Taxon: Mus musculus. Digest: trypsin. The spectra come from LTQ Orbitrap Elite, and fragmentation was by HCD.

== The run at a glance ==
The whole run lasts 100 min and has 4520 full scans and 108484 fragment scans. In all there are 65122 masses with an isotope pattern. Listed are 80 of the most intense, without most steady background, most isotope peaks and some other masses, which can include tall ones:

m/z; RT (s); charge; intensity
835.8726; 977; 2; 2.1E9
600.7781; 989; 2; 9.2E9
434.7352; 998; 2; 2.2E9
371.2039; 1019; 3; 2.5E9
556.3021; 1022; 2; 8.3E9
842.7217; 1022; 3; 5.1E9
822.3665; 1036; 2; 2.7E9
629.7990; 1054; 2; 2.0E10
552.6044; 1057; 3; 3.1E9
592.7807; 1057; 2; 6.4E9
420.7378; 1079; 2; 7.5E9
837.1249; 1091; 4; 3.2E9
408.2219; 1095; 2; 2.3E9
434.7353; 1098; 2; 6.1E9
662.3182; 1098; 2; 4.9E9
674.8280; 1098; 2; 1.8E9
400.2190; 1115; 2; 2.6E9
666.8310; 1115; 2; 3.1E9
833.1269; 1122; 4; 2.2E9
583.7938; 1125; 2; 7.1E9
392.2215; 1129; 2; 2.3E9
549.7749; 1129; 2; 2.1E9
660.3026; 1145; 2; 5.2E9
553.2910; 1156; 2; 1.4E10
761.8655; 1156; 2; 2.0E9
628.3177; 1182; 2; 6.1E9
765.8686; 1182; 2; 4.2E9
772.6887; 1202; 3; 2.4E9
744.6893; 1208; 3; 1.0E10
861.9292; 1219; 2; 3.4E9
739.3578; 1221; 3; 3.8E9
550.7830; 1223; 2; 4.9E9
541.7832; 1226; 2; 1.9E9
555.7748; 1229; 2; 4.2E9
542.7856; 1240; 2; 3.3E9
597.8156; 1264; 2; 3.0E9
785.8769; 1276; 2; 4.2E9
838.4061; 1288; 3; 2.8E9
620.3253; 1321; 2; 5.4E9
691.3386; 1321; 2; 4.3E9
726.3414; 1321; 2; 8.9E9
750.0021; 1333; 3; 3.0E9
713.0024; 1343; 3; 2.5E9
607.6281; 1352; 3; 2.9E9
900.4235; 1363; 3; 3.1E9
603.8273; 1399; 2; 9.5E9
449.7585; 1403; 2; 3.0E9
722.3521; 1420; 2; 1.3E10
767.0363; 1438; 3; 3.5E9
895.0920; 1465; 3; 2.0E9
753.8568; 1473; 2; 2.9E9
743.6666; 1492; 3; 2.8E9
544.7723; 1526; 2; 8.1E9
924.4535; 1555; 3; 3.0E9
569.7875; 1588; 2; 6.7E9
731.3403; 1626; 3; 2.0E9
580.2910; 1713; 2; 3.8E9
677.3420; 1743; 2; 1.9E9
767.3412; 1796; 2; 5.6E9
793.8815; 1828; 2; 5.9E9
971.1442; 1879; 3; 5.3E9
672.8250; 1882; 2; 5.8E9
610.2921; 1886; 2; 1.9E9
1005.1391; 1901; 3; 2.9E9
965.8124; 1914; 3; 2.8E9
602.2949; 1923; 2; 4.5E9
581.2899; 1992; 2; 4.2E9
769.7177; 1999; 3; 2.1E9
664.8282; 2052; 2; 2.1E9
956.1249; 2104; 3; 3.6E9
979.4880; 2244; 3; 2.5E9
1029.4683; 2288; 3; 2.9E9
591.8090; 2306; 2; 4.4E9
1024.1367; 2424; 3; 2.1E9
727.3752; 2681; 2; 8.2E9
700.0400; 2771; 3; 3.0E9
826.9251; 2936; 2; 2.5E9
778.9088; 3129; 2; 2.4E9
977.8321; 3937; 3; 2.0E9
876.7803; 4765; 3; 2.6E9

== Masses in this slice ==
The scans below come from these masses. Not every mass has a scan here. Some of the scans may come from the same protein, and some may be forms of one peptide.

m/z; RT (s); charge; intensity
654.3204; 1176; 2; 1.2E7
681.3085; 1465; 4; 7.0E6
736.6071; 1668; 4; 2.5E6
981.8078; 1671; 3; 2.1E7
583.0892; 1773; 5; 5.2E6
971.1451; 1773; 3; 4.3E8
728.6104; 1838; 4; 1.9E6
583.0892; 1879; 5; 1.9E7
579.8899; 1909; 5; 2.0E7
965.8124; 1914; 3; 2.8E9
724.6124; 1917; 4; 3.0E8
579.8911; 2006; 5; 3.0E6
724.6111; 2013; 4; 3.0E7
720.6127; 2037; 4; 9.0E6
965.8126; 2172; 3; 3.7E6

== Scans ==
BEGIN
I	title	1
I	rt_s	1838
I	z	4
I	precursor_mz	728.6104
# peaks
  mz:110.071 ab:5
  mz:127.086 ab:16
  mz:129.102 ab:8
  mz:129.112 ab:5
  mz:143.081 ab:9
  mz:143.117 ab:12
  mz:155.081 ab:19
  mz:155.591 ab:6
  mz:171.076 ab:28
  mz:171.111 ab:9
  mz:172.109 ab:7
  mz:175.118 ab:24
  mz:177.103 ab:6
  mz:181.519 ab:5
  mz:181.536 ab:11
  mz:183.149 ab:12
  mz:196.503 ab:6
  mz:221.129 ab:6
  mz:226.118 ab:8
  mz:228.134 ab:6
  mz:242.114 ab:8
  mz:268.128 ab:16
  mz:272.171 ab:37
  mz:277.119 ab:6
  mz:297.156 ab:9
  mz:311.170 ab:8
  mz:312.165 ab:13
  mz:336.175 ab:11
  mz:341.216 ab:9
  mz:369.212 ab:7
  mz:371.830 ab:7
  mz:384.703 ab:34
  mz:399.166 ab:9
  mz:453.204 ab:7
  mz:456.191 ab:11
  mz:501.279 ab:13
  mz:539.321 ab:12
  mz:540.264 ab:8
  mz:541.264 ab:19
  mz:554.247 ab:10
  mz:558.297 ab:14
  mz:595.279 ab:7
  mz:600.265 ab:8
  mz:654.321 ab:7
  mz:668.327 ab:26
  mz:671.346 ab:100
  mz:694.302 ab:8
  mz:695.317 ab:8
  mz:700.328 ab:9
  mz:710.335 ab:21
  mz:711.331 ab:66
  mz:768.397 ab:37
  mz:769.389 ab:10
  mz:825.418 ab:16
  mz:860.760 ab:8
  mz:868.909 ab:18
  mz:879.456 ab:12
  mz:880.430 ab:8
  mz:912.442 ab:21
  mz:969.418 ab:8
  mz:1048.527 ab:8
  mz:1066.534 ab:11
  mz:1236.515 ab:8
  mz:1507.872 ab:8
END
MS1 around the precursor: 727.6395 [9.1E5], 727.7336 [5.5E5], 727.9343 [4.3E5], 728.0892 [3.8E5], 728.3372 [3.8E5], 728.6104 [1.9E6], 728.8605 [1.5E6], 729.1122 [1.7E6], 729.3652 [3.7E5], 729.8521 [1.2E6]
Explained peaks: int(GP-CO) 127.086, imm. R 129.112, int(GP[Oxidation]-CO) 143.081, a2 143.117, int(GP) 155.081, int(GP[Oxidation]) 171.076, b2 171.111, y1 175.118, int(GPA) 226.118, int(GAP[Oxidation]) 242.114, int(P[Oxidation]GP) 268.128, int(PAGA) 297.156, b4-H2O 311.170, y7^2 336.175, int(LTGP) 369.212, y8^2 384.703, y5 501.279, b6 539.321, y6-NH3 541.264, y6 558.297, y7-NH3 654.321, y7 671.346, y8 768.397, y9 825.418, y19^2 868.909, b10 879.456, y10 912.442, y12-H2O 1048.527, y12 1066.534
Putative peptide: GLTGPIGP[Oxidation]P[Oxidation]GPAGAP[Oxidation]GDKGEAGPSGPP[Oxidation]GPTGAR
P(correct): 0.25
Other possibilities: GLTGP[Oxidation]IGPP[Oxidation]GPAGAP[Oxidation]GDKGEAGPSGPP[Oxidation]GPTGAR - 0.05; GLTGPIGPP[Oxidation]GP[Oxidation]AGAP[Oxidation]GDKGEAGPSGPP[Oxidation]GPTGAR - 0.05; other - 0.65
These differ only in where the modification sits.

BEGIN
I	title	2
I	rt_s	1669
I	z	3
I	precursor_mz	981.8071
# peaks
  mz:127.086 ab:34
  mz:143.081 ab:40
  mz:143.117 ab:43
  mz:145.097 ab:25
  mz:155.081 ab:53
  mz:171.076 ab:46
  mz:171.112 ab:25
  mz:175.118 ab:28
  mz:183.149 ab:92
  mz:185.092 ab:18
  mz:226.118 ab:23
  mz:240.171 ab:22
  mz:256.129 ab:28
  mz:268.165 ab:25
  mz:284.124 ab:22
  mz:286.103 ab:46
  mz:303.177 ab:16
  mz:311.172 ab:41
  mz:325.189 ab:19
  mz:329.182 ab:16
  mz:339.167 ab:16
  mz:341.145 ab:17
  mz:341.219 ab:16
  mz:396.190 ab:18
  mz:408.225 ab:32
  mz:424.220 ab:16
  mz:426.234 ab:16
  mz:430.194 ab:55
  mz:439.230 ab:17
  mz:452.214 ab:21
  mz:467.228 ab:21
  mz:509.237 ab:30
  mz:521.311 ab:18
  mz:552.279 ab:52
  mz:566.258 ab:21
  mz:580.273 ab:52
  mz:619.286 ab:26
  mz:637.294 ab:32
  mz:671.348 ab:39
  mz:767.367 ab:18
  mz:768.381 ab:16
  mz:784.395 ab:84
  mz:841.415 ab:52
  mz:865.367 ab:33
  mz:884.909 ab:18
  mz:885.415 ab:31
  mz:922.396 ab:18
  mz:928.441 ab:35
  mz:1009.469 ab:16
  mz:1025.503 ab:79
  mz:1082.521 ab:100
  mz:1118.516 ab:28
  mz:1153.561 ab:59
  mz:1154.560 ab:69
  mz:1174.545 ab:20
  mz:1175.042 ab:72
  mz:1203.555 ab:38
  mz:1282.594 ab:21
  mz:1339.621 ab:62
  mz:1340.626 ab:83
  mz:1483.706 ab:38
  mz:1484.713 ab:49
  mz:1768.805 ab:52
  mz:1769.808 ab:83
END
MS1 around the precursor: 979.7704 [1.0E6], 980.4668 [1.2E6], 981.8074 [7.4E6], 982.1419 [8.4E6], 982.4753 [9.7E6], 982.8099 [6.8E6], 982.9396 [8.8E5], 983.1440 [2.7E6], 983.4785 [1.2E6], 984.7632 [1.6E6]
Explained peaks: -
Putative peptide: unidentified

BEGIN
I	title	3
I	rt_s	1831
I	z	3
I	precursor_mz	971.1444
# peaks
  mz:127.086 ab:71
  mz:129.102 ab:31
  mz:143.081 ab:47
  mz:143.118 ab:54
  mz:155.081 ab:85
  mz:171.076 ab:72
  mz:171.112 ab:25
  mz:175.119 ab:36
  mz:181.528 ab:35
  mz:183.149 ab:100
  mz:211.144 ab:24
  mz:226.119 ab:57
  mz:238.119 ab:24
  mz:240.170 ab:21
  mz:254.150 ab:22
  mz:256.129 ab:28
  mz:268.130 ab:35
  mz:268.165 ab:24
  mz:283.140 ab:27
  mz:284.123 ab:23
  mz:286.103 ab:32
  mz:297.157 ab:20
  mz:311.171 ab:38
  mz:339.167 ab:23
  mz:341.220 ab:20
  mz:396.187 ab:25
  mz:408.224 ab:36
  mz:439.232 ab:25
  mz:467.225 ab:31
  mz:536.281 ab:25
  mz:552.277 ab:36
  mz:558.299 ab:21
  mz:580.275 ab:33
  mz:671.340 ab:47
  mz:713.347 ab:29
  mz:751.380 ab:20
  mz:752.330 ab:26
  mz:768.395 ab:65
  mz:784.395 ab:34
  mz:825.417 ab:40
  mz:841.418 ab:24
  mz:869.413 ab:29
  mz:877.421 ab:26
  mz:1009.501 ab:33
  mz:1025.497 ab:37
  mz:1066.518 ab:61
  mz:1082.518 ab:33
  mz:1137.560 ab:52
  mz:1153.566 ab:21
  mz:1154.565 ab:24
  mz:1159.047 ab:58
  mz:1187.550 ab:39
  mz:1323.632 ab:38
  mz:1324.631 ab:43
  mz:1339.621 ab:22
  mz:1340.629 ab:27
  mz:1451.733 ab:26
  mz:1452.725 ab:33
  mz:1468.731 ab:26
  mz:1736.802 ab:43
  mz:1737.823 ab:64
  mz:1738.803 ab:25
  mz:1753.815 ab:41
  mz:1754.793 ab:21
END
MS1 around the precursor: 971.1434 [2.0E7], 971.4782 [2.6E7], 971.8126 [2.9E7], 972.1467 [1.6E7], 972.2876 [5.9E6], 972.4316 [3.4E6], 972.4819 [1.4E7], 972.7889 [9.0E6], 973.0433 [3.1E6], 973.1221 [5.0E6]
Explained peaks: a2 143.118, b2 171.112, y1 175.119, int(GPA) 226.119, int(TGP-H2O) 238.119, b3-H2O 254.150, int(TGP) 256.129, int(P[Oxidation]GP) 268.130, int(GPI) 268.165, int(GPAG) 283.140, int(GP[Oxidation]P[Oxidation]) 284.123, int(P[Oxidation]GD) 286.103, int(PAGA) 297.157, b4-H2O 311.171, int(P[Oxidation]GPA) 339.167, int(P[Oxidation]GPAG) 396.187, b5-H2O 408.224, int(P[Oxidation]GPAGA) 467.225, y6 558.299, y7 671.340, y8-NH3 751.380, y8 768.395, y9 825.417, y11 1009.501, y12 1066.518, y13 1137.560, y15 1323.632, b31-H2O^2 1324.631, y16 1451.733, y16+i 1452.725, y19 1736.802
Putative peptide: GLTGPIGP[Oxidation]P[Oxidation]GPAGAP[Oxidation]GDKGEAGPSGPP[Oxidation]GPTGAR
P(correct): 0.15
Other possibilities: GLTGPIGPP[Oxidation]GP[Oxidation]AGAP[Oxidation]GDKGEAGPSGPP[Oxidation]GPTGAR - 0.15; GLTGP[Oxidation]IGPP[Oxidation]GPAGAP[Oxidation]GDKGEAGPSGPP[Oxidation]GPTGAR - 0.05; other - 0.65
These differ only in where the modification sits.

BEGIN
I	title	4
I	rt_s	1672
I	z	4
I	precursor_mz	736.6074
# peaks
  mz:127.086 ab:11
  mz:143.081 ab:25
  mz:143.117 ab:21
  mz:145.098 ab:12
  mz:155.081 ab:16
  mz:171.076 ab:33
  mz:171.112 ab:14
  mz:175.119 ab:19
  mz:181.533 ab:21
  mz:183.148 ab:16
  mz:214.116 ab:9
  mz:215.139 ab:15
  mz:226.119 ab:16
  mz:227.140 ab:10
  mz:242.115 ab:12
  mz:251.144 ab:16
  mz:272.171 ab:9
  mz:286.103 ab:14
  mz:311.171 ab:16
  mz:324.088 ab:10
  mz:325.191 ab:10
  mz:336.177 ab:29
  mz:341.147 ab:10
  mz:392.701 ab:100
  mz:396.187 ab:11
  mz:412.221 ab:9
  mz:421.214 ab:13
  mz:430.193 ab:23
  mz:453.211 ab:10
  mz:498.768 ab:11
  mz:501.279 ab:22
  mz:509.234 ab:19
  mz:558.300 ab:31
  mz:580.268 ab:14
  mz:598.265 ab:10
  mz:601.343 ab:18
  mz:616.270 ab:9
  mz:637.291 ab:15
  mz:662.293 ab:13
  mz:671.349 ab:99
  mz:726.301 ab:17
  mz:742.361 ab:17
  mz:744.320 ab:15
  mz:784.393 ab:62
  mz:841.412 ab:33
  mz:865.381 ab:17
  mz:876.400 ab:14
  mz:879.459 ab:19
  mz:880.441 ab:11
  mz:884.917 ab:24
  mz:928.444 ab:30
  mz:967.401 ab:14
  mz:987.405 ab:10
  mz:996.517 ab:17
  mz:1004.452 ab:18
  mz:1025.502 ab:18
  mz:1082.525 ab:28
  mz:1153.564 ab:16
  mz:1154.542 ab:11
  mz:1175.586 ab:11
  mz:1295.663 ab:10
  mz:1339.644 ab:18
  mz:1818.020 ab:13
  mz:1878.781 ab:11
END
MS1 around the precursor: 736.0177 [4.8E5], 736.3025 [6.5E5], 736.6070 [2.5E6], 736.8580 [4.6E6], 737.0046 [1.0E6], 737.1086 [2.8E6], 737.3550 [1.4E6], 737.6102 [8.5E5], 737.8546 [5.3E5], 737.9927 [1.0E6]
Explained peaks: int(GP-CO) 127.086, int(GP[Oxidation]-CO) 143.081, a2 143.117, int(GP) 155.081, int(GP[Oxidation]) 171.076, b2 171.112, y1 175.119, int(LT) 215.139, int(AGP) 226.119, int(GP[Oxidation]A) 242.115, y5^2 251.144, int(P[Oxidation]GD) 286.103, b4-H2O 311.171, y7^2 336.177, int(GP[Oxidation]P[Oxidation]G) 341.147, y8^2 392.701, y9^2 421.214, int(DKGE) 430.193, y5 501.279, y6 558.300, y7 671.349, y8 784.393, y9 841.412, b10 879.459, y10 928.444, y11 1025.502, y12 1082.525, y13 1153.564
Putative peptide: GLTGPIGP[Oxidation]P[Oxidation]GP[Oxidation]AGAP[Oxidation]GDKGEAGPSGP[Oxidation]P[Oxidation]GPTGAR
P(correct): 0.15
Other possibilities: GLTGP[Oxidation]IGPP[Oxidation]GP[Oxidation]AGAP[Oxidation]GDKGEAGPSGP[Oxidation]P[Oxidation]GPTGAR - 0.15; other - 0.70
These differ only in where the modification sits.

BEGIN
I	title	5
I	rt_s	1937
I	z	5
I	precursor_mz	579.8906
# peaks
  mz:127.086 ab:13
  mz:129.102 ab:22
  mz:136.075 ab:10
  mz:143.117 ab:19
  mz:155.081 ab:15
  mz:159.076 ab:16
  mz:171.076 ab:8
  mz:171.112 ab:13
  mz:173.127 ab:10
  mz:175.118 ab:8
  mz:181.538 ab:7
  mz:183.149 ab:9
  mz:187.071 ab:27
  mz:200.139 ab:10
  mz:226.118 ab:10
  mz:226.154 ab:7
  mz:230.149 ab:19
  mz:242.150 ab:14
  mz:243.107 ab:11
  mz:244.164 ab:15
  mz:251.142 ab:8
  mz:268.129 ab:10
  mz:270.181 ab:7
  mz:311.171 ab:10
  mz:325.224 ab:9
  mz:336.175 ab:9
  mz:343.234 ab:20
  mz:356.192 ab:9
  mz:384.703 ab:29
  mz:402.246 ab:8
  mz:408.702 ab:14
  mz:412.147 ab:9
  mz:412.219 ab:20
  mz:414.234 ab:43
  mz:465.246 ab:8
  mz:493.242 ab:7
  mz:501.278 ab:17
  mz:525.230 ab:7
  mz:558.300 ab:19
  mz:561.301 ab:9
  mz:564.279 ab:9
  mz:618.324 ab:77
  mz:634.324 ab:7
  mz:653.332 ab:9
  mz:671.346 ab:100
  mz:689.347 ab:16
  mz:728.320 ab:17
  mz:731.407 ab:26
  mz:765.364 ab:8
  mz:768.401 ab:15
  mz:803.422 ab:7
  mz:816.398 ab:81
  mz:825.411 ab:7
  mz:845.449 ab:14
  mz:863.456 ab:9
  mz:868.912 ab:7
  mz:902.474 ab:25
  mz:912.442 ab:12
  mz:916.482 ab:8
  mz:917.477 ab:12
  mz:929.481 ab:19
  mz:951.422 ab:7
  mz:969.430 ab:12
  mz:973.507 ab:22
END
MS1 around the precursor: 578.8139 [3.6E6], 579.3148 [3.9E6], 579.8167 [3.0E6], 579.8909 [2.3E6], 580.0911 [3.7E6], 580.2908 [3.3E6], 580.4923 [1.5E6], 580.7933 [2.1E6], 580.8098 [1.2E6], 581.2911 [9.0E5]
Explained peaks: a2 143.117, b2 171.112, y1 175.118, int(GPA) 226.118, a3 244.164, y5^2 251.142, int(GPP[Oxidation]) 268.129, b4-H2O 311.171, y7^2 336.175, y8^2 384.703, int(PP[Oxidation]GPAG) 493.242, y5 501.278, y6 558.300, y7-H2O 653.332, y7 671.346, y8 768.401, y9 825.411, b10-H2O 845.449, b10 863.456, y19^2 868.912, y10 912.442
Putative peptide: GLTGPIGPP[Oxidation]GPAGAP[Oxidation]GDKGEAGPSGPP[Oxidation]GPTGAR
P(correct): 0.30
Other possibilities: other - 0.70

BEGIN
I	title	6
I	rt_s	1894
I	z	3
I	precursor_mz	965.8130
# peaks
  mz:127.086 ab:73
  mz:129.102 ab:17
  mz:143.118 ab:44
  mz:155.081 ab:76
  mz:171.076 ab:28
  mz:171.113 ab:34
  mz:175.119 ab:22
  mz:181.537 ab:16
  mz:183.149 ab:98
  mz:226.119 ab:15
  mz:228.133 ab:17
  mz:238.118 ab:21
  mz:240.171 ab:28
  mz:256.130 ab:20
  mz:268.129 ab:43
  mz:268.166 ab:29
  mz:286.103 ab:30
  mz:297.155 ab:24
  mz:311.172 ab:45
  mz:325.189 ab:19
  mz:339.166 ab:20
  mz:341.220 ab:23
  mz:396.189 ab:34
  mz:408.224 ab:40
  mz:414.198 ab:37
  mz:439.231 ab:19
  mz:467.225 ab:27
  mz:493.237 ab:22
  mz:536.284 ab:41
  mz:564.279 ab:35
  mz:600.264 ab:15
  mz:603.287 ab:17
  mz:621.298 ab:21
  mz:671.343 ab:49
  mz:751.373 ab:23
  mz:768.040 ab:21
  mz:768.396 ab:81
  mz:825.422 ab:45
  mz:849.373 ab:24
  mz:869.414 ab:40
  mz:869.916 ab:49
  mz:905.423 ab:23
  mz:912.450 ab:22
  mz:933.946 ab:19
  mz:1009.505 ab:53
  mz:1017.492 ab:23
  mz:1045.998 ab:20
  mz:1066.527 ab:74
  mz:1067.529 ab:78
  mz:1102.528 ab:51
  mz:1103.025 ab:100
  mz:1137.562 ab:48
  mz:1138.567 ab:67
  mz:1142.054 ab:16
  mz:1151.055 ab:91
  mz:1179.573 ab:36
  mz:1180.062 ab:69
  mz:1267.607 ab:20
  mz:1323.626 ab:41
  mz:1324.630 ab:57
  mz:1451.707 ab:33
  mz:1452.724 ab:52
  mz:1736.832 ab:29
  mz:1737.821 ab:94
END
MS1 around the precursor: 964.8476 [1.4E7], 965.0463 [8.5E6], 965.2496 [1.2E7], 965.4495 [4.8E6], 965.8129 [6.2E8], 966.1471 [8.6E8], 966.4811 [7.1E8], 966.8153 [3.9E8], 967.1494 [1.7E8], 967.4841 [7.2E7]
Explained peaks: a2 143.118, b2 171.113, y1 175.119, int(GPA) 226.119, int(TGP-H2O) 238.118, int(TGP) 256.130, int(GPP[Oxidation]) 268.129, int(GPI) 268.166, int(P[Oxidation]GD) 286.103, int(PAGA) 297.155, b4-H2O 311.172, int(GPIG) 325.189, int(P[Oxidation]GPA) 339.166, int(P[Oxidation]GPAG) 396.189, b5-H2O 408.224, int(P[Oxidation]GDK) 414.198, int(P[Oxidation]GPAGA) 467.225, int(PP[Oxidation]GPAG) 493.237, int(P[Oxidation]GDKGE) 600.264, y7 671.343, y8-NH3 751.373, y8 768.396, y9 825.422, y10 912.450, y11 1009.505, y12 1066.527, y12+i 1067.529, y13 1137.562, y13+i 1138.567, y15 1323.626, y15+i 1324.630, y16 1451.707, y19 1736.832
Putative peptide: GLTGPIGPP[Oxidation]GPAGAP[Oxidation]GDKGEAGPSGPP[Oxidation]GPTGAR
P(correct): 0.30
Other possibilities: other - 0.70

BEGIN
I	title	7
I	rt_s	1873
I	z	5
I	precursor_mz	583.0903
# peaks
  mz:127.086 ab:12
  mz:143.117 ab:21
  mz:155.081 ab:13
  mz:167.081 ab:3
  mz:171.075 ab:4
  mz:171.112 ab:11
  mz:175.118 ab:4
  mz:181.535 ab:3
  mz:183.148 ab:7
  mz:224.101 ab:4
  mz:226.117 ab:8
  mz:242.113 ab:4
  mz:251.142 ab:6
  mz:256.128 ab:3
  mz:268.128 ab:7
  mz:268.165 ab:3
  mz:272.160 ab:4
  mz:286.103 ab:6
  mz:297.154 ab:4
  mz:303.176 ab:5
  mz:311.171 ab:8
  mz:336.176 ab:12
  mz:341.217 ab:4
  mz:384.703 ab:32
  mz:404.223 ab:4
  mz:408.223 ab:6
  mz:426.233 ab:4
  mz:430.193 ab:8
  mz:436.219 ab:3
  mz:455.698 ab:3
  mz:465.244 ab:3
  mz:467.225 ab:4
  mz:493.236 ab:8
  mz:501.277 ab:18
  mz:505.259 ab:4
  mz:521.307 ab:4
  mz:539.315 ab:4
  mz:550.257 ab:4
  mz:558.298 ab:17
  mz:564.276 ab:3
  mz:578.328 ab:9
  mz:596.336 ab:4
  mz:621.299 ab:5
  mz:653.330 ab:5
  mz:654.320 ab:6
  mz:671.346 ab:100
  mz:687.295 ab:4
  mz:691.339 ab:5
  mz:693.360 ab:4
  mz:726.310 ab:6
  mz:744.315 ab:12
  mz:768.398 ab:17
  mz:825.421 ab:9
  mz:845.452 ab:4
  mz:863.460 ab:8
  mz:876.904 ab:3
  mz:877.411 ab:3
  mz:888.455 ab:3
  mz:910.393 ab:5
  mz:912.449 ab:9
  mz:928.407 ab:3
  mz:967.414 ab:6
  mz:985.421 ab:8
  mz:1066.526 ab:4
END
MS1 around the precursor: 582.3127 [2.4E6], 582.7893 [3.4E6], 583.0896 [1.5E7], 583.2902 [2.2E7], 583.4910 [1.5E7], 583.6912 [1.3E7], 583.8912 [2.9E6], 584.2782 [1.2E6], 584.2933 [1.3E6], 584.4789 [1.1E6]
Explained peaks: int(GP-CO) 127.086, a2 143.117, int(GP) 155.081, int(P[Oxidation]G) 171.075, b2 171.112, y1 175.118, int(AGP) 226.117, int(GP[Oxidation]A) 242.113, y5^2 251.142, int(TGP) 256.128, int(GPP[Oxidation]) 268.128, int(GPI) 268.165, b3 272.160, int(P[Oxidation]GD) 286.103, y3 303.176, b4-H2O 311.171, y7^2 336.176, y8^2 384.703, y4 404.223, b5-H2O 408.223, b5 426.233, int(DKGE) 430.193, y5 501.277, y11^2 505.259, b6-H2O 521.307, b6 539.315, y6 558.298, b7-H2O 578.328, b7 596.336, y7-H2O 653.330, y7-NH3 654.320, y7 671.346, y8 768.398, y9 825.421, b10-H2O 845.452, b10 863.460, y10 912.449, y12 1066.526
Putative peptide: GLTGPIGPP[Oxidation]GP[Oxidation]AGAP[Oxidation]GDKGEAGPSGPP[Oxidation]GPTGAR
P(correct): 0.55
Other possibilities: GLTGPIGPP[Oxidation]GPAGAP[Oxidation]GDKGEAGP[Oxidation]SGPP[Oxidation]GPTGAR - 0.10; other - 0.35
These differ only in where the modification sits.

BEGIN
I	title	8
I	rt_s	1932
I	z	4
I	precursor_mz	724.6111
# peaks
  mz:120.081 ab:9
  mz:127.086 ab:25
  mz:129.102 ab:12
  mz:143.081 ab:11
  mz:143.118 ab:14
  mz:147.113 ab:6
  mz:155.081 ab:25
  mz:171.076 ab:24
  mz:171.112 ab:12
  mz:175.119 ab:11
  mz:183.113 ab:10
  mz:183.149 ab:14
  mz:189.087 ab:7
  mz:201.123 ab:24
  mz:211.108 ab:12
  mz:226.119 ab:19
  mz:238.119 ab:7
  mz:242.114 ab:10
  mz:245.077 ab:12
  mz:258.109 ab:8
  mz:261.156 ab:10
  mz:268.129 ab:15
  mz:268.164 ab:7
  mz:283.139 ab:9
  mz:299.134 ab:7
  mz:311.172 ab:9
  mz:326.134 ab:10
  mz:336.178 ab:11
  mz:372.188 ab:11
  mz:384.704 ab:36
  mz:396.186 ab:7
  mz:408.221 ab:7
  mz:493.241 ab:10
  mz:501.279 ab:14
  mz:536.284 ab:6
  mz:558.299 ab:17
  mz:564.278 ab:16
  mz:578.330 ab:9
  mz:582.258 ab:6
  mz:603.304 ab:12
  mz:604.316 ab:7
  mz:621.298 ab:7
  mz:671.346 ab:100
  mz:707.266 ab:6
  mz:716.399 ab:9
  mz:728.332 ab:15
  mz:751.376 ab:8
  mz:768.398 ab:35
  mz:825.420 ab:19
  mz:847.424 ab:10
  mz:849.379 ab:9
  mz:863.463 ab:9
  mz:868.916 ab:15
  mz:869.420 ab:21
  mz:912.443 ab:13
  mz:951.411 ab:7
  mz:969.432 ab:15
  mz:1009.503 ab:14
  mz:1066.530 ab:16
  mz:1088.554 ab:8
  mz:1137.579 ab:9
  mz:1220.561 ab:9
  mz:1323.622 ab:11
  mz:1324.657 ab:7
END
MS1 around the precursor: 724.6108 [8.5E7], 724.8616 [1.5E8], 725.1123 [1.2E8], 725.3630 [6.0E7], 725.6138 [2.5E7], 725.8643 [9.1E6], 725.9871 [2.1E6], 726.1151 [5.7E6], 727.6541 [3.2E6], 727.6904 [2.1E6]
Explained peaks: int(GP-CO) 127.086, int(P[Oxidation]G-CO) 143.081, a2 143.118, int(GP) 155.081, int(P[Oxidation]G) 171.076, b2 171.112, y1 175.119, int(PP[Oxidation]-CO) 183.113, int(PP[Oxidation]) 211.108, int(GPA) 226.119, int(GAP[Oxidation]) 242.114, int(GEA) 258.109, int(GPP[Oxidation]) 268.129, int(GPI) 268.164, int(GPAG) 283.139, int(GAP[Oxidation]G) 299.134, b4-H2O 311.172, y7^2 336.178, y8^2 384.704, int(P[Oxidation]GPAG) 396.186, b5-H2O 408.221, int(PP[Oxidation]GPAG) 493.241, y5 501.279, y6 558.299, b7-H2O 578.330, y7 671.346, y8-NH3 751.376, y8 768.398, y9 825.420, b10 863.463, y19^2 868.916, y19^2+i 869.420, y10 912.443, y11 1009.503, y12 1066.530, y13 1137.579, y15 1323.622
Putative peptide: GLTGPIGPP[Oxidation]GPAGAP[Oxidation]GDKGEAGPSGPP[Oxidation]GPTGAR
P(correct): 0.35
Other possibilities: other - 0.65

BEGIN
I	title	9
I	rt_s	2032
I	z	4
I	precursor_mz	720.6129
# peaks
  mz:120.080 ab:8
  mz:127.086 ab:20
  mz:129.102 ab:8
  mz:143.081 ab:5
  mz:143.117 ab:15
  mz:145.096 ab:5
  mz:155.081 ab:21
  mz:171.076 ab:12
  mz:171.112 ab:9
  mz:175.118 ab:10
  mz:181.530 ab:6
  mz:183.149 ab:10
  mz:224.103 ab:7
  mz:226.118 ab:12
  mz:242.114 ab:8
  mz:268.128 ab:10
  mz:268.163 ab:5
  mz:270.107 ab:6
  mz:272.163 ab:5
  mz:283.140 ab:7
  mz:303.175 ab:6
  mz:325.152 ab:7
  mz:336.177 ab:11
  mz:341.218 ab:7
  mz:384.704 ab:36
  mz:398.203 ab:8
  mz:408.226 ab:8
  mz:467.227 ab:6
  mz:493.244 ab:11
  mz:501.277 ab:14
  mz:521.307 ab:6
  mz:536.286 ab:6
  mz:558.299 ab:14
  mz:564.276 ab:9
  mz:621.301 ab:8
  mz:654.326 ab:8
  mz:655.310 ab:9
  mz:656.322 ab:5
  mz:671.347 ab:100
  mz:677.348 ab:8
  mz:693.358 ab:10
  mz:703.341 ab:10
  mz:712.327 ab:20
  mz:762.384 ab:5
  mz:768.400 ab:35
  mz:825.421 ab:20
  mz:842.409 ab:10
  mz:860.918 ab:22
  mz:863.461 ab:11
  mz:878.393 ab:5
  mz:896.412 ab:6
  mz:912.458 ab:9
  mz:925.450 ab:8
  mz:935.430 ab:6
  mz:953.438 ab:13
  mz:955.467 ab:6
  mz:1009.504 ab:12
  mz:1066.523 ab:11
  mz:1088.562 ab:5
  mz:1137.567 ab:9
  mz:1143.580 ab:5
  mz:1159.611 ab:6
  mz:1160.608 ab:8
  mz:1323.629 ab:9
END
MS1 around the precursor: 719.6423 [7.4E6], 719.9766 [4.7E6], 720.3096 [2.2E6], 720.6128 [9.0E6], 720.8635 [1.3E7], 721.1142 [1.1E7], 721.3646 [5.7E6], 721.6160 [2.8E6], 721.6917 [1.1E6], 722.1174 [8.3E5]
Explained peaks: int(GP-CO) 127.086, int(P[Oxidation]G-CO) 143.081, a2 143.117, int(GP) 155.081, int(P[Oxidation]G) 171.076, b2 171.112, y1 175.118, int(GPS-H2O) 224.103, int(GPA) 226.118, int(GPS) 242.114, int(GPP[Oxidation]) 268.128, int(GPI) 268.163, int(PGD) 270.107, b3 272.163, int(GPAG) 283.140, y3 303.175, int(GPP[Oxidation]G) 325.152, y7^2 336.177, y8^2 384.704, int(PGDK) 398.203, b5-H2O 408.226, int(P[Oxidation]GPAGA) 467.227, int(PP[Oxidation]GPAG) 493.244, y5 501.277, b6-H2O 521.307, y6 558.299, y7-NH3 654.326, y7 671.347, y8 768.400, y9 825.421, y19^2 860.918, b10 863.461, y10 912.458, y11 1009.504, y12 1066.523, b13 1088.562, y13 1137.567, b14 1159.611, b14+i 1160.608, y15 1323.629
Putative peptide: GLTGPIGPP[Oxidation]GPAGAPGDKGEAGPSGPP[Oxidation]GPTGAR
P(correct): 0.70
Other possibilities: other - 0.30

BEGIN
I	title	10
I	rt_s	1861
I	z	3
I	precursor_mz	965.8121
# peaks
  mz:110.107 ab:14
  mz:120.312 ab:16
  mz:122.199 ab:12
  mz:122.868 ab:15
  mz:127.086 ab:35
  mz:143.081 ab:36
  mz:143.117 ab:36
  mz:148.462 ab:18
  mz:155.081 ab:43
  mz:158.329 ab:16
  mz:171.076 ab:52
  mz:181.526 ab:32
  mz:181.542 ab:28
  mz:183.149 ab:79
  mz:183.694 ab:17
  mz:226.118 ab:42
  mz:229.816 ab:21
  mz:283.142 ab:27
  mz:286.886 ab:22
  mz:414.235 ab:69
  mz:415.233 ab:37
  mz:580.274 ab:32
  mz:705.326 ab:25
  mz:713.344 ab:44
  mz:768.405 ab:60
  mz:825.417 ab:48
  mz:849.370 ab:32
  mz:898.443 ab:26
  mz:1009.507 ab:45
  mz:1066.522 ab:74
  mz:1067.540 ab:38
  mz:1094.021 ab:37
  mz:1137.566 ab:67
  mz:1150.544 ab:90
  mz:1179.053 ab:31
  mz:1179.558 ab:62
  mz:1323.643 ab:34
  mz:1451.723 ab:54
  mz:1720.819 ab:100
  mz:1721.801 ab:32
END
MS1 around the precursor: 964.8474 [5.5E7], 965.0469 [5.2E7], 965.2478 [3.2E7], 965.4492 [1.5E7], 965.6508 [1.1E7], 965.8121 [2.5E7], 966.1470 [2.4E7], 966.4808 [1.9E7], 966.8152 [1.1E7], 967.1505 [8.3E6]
Explained peaks: int(GP-CO) 127.086, int(GP[Oxidation]-CO) 143.081, a2 143.117, int(GP) 155.081, int(GP[Oxidation]) 171.076, int(GPA) 226.118, y8 768.405, y9 825.417, y11 1009.507, y12 1066.522, y25^2 1094.021, y13 1137.566, y26^2 1150.544, y27^2 1179.053, y27^2+i 1179.558, y16 1451.723, y19 1720.819
Putative peptide: GLTGPIGP[Oxidation]P[Oxidation]GPAGAPGDKGEAGPSGPP[Oxidation]GPTGAR
P(correct): 0.25
Other possibilities: other - 0.75

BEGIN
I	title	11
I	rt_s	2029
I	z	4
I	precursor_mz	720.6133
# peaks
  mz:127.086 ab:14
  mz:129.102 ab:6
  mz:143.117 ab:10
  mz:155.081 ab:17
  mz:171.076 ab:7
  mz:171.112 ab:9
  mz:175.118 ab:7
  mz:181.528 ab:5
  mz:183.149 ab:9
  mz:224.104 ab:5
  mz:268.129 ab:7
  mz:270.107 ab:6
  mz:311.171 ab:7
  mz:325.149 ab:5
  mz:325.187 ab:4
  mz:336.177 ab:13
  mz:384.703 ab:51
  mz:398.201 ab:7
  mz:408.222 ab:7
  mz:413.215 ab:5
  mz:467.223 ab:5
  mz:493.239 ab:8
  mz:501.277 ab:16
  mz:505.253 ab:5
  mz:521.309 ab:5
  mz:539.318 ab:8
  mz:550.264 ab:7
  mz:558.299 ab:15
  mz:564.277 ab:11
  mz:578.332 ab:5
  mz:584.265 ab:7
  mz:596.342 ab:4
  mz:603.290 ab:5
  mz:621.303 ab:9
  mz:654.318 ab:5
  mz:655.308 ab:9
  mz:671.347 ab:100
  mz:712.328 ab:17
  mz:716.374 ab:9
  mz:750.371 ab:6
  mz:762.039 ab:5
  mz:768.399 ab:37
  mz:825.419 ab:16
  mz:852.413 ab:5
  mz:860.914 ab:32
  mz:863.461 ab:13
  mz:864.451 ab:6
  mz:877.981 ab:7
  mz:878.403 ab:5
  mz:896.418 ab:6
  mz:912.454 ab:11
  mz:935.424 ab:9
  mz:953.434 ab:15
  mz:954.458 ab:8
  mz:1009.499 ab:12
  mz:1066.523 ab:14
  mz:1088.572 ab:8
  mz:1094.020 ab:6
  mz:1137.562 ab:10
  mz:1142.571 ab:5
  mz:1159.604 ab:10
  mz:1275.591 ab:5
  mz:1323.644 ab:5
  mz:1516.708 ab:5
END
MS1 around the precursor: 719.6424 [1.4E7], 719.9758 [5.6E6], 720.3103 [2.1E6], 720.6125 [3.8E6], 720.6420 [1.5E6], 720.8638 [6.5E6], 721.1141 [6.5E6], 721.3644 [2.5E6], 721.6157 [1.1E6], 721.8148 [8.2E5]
Explained peaks: int(GP-CO) 127.086, a2 143.117, int(GP) 155.081, int(P[Oxidation]G) 171.076, b2 171.112, y1 175.118, int(GPP[Oxidation]) 268.129, int(PGD) 270.107, b4-H2O 311.171, int(GPP[Oxidation]G) 325.149, int(GPIG) 325.187, y7^2 336.177, y8^2 384.703, int(PGDK) 398.201, b5-H2O 408.222, y9^2 413.215, int(P[Oxidation]GPAGA) 467.223, int(PP[Oxidation]GPAG) 493.239, y5 501.277, y11^2 505.253, b6-H2O 521.309, b6 539.318, y6 558.299, b7-H2O 578.332, int(PGDKGE) 584.265, b7 596.342, y7-NH3 654.318, y7 671.347, y26^3 762.039, y8 768.399, y9 825.419, y19^2 860.914, b10 863.461, y10 912.454, y11 1009.499, y12 1066.523, b13 1088.572, y25^2 1094.020, y13 1137.562, b14 1159.604
Putative peptide: GLTGPIGPP[Oxidation]GPAGAPGDKGEAGPSGPP[Oxidation]GPTGAR
P(correct): 0.70
Other possibilities: other - 0.30

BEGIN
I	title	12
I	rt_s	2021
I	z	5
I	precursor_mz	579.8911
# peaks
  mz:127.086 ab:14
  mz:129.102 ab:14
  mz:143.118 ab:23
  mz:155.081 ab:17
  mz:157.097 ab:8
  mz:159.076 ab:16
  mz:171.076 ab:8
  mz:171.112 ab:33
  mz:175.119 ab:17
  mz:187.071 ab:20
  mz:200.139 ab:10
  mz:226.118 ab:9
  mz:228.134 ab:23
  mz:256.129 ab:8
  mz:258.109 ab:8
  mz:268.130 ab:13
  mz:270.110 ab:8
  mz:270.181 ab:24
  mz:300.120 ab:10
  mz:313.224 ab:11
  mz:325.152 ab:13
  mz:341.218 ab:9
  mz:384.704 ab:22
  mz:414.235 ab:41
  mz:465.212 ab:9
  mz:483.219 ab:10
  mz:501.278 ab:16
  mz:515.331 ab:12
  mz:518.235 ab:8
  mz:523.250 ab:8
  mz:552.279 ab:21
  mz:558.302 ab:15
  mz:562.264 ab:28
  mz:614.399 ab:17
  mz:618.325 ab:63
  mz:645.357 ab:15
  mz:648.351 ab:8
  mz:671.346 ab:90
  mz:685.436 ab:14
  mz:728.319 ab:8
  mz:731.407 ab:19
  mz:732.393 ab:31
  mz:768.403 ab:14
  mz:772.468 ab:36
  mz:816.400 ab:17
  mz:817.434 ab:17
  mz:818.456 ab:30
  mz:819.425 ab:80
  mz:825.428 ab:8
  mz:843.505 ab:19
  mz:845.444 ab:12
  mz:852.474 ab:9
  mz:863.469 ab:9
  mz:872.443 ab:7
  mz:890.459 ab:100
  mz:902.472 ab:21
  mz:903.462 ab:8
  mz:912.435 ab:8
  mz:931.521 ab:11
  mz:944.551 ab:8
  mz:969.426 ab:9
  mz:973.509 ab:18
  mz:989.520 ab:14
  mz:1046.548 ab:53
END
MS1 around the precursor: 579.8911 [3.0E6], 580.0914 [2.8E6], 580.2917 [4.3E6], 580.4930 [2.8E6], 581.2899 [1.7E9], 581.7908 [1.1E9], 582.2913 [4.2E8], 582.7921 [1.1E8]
Explained peaks: a2 143.118, b2 171.112, y1 175.119, int(GPA) 226.118, int(TGP) 256.129, int(GEA) 258.109, int(GPP[Oxidation]) 268.130, int(GPP[Oxidation]G) 325.152, y8^2 384.704, y5 501.278, int(PP[Oxidation]GPTG) 523.250, y6 558.302, y7 671.346, y8 768.403, y9 825.428, b10-H2O 845.444, b10 863.469
Putative peptide: GLTGPIGPP[Oxidation]GPAGAP[Oxidation]GDKGEAGPSGPP[Oxidation]GPTGAR
P(correct): 0.30
Other possibilities: other - 0.70

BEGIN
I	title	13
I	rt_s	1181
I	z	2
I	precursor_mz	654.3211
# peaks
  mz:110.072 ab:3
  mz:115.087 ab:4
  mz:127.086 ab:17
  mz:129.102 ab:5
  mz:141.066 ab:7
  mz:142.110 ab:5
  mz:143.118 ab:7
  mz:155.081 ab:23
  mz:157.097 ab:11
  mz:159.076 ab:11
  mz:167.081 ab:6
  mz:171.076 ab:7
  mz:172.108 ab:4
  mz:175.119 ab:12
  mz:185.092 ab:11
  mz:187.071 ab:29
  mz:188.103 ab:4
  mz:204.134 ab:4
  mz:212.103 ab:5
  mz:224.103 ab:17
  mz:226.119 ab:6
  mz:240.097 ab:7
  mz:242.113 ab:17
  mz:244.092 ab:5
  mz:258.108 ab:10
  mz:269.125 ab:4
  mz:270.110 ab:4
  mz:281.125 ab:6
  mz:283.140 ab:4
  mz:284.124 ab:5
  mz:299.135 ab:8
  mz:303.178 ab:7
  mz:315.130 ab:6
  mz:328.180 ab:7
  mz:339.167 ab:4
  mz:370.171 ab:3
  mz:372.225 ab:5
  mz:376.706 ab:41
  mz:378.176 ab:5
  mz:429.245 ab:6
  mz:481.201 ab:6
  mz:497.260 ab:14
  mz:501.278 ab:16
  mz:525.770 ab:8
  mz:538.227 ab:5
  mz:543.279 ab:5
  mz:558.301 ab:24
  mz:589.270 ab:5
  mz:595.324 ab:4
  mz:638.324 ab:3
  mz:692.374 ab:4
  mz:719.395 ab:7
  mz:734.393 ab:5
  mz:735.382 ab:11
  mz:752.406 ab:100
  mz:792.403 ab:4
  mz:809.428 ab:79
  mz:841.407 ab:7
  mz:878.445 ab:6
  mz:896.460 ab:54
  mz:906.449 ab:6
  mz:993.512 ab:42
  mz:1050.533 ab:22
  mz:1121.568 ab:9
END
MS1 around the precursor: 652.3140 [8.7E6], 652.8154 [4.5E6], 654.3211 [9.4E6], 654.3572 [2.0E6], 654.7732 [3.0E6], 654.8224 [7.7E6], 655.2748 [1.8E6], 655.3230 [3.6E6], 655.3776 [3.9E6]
Explained peaks: int(GP-CO) 127.086, int(GP) 155.081, int(PS-CO) 157.097, a2 159.076, int(PS-H2O) 167.081, y1 175.119, int(PS) 185.092, b2 187.071, int(GPS-H2O) 224.103, int(AGP) 226.119, b3-H2O 240.097, int(GPS) 242.113, b3 258.108, int(GPSG) 299.135, y3 303.178, b4 315.130, y7^2 328.180, int(PSGP) 339.167, y8^2 376.706, b6-H2O 481.201, y11^2 497.260, y5 501.278, y12^2 525.770, b7-H2O 538.227, y6 558.301, y7-NH3 638.324, y8-H2O 734.393, y8-NH3 735.382, y8 752.406, y9-NH3 792.403, y9 809.428, y10-H2O 878.445, y10 896.460, y11 993.512, y12 1050.533, y13 1121.568
Putative peptide: GEAGPSGPPGPTGAR
P(correct): 0.99

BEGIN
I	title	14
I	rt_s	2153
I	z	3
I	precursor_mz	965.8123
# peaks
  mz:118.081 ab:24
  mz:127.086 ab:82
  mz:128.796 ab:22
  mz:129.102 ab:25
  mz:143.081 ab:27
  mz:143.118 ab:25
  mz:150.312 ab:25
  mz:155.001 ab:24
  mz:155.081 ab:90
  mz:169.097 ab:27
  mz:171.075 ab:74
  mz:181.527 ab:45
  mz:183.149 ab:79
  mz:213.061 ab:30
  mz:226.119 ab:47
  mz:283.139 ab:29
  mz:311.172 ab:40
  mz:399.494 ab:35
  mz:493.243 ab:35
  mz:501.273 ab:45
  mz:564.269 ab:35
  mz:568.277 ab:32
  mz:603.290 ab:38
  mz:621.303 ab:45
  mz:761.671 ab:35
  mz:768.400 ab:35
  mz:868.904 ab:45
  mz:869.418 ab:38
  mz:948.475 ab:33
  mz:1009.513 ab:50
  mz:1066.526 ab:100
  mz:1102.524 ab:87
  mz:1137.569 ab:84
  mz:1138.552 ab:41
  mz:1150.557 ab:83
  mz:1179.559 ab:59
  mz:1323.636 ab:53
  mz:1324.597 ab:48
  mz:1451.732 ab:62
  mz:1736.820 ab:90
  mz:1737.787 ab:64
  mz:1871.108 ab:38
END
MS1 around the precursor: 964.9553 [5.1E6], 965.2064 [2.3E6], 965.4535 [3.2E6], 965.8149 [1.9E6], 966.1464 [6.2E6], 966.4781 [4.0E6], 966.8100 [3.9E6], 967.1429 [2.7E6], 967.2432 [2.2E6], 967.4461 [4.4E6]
Explained peaks: a2 143.118, int(GPA) 226.119, int(GPAG) 283.139, b4-H2O 311.172, int(PP[Oxidation]GPAG) 493.243, y5 501.273, y8 768.400, y19^2 868.904, y11 1009.513, y12 1066.526, y13 1137.569, y26^2 1150.557, y15 1323.636, y16 1451.732, y19 1736.820
Putative peptide: GLTGPIGPP[Oxidation]GPAGAP[Oxidation]GDKGEAGPSGPP[Oxidation]GPTGAR
P(correct): 0.30
Other possibilities: other - 0.70

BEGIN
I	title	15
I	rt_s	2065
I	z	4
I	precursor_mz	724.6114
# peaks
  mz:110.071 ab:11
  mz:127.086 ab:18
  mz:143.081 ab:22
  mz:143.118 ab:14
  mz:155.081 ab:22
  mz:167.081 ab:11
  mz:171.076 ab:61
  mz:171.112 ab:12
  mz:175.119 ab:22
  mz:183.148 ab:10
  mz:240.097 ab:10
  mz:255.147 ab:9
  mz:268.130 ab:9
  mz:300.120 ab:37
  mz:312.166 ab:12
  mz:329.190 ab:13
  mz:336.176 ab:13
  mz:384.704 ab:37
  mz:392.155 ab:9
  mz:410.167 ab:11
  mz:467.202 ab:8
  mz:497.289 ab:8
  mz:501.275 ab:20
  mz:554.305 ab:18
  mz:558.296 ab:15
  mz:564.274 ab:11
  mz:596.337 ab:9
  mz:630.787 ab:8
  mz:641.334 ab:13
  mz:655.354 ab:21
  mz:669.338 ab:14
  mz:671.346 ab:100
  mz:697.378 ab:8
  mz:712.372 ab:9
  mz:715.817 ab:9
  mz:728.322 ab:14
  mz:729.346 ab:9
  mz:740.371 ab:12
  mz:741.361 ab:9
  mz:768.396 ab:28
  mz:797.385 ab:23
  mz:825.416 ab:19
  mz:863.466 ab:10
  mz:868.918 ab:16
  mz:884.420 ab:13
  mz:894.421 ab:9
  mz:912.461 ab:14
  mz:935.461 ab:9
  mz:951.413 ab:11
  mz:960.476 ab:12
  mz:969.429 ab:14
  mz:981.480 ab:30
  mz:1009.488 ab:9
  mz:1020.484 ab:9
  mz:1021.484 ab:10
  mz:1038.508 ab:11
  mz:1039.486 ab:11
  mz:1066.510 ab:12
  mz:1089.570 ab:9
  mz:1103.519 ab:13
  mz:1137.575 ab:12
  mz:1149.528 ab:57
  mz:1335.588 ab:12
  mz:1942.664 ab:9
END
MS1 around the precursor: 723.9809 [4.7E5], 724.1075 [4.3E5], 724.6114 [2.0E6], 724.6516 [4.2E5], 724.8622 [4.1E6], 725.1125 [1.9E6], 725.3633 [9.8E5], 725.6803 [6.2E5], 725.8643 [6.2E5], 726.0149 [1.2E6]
Explained peaks: a2 143.118, b2 171.112, y1 175.119, int(GPP[Oxidation]) 268.130, y7^2 336.176, y8^2 384.704, y5 501.275, y6 558.296, b7 596.337, y7 671.346, y8 768.396, y9 825.416, b10 863.466, y19^2 868.918, y10 912.461, b22-NH3^2 935.461, y11 1009.488, y12 1066.510, y13 1137.575
Putative peptide: GLTGPIGPP[Oxidation]GPAGAP[Oxidation]GDKGEAGPSGPP[Oxidation]GPTGAR
P(correct): 0.35
Other possibilities: other - 0.65

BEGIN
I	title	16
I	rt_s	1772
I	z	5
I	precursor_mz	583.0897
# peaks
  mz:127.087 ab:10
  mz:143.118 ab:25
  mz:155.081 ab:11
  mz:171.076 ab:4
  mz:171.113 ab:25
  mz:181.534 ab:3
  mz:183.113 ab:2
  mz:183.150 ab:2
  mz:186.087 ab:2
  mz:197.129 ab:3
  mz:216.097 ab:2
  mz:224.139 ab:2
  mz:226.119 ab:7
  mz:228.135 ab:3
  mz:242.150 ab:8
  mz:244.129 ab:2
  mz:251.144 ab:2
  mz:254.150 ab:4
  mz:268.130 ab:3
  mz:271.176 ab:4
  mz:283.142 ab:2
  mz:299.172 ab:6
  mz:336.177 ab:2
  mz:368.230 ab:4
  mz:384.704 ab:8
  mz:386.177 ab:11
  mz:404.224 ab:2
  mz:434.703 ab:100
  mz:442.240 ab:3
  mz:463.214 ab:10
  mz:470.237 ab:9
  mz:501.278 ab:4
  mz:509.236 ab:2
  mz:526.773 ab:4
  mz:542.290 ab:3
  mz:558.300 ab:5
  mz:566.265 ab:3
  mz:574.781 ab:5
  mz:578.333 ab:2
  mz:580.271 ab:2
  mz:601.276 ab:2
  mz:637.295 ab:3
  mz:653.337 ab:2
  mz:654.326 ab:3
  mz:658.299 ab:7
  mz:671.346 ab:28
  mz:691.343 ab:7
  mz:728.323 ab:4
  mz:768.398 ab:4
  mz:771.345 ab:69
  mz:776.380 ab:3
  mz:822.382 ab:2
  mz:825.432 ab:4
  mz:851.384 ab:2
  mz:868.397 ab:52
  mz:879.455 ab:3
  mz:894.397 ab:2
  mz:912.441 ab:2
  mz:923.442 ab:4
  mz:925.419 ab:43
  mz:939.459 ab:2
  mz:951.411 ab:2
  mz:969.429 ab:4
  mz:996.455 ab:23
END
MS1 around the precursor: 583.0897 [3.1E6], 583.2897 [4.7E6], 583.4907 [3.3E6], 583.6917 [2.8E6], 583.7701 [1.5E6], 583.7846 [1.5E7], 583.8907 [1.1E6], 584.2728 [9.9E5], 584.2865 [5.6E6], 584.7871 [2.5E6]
Explained peaks: -
Putative peptide: no reliable match

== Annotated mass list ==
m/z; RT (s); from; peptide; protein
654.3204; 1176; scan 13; GEAGPSGPPGPTGAR; Col1a1
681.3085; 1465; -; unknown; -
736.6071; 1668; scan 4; GLTGPIGP[Oxidation]P[Oxidation]GP[Oxidation]AGAP[Oxidation]GDKGEAGPSGP[Oxidation]P[Oxidation]GPTGAR (only a guess); Col1a1, if the peptide is right
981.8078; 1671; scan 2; unknown; -
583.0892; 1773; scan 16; unknown; -
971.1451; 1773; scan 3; GLTGPIGP[Oxidation]P[Oxidation]GPAGAP[Oxidation]GDKGEAGPSGPP[Oxidation]GPTGAR (only a guess); Col1a1, if the peptide is right
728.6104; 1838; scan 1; GLTGPIGP[Oxidation]P[Oxidation]GPAGAP[Oxidation]GDKGEAGPSGPP[Oxidation]GPTGAR (only a guess); Col1a1, if the peptide is right
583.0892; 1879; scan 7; GLTGPIGPP[Oxidation]GP[Oxidation]AGAP[Oxidation]GDKGEAGPSGPP[Oxidation]GPTGAR (uncertain); Col1a1, if the peptide is right
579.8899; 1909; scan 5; GLTGPIGPP[Oxidation]GPAGAP[Oxidation]GDKGEAGPSGPP[Oxidation]GPTGAR (only a guess); Col1a1, if the peptide is right
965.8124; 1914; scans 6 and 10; GLTGPIGPP[Oxidation]GPAGAP[Oxidation]GDKGEAGPSGPP[Oxidation]GPTGAR (only a guess); Col1a1, if the peptide is right
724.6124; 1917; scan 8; GLTGPIGPP[Oxidation]GPAGAP[Oxidation]GDKGEAGPSGPP[Oxidation]GPTGAR (only a guess); Col1a1, if the peptide is right
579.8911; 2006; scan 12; GLTGPIGPP[Oxidation]GPAGAP[Oxidation]GDKGEAGPSGPP[Oxidation]GPTGAR (only a guess); Col1a1, if the peptide is right
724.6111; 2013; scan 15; GLTGPIGPP[Oxidation]GPAGAP[Oxidation]GDKGEAGPSGPP[Oxidation]GPTGAR (only a guess); Col1a1, if the peptide is right
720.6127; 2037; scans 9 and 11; GLTGPIGPP[Oxidation]GPAGAPGDKGEAGPSGPP[Oxidation]GPTGAR (uncertain); Col1a1, if the peptide is right
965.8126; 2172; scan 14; GLTGPIGPP[Oxidation]GPAGAP[Oxidation]GDKGEAGPSGPP[Oxidation]GPTGAR (only a guess); Col1a1, if the peptide is right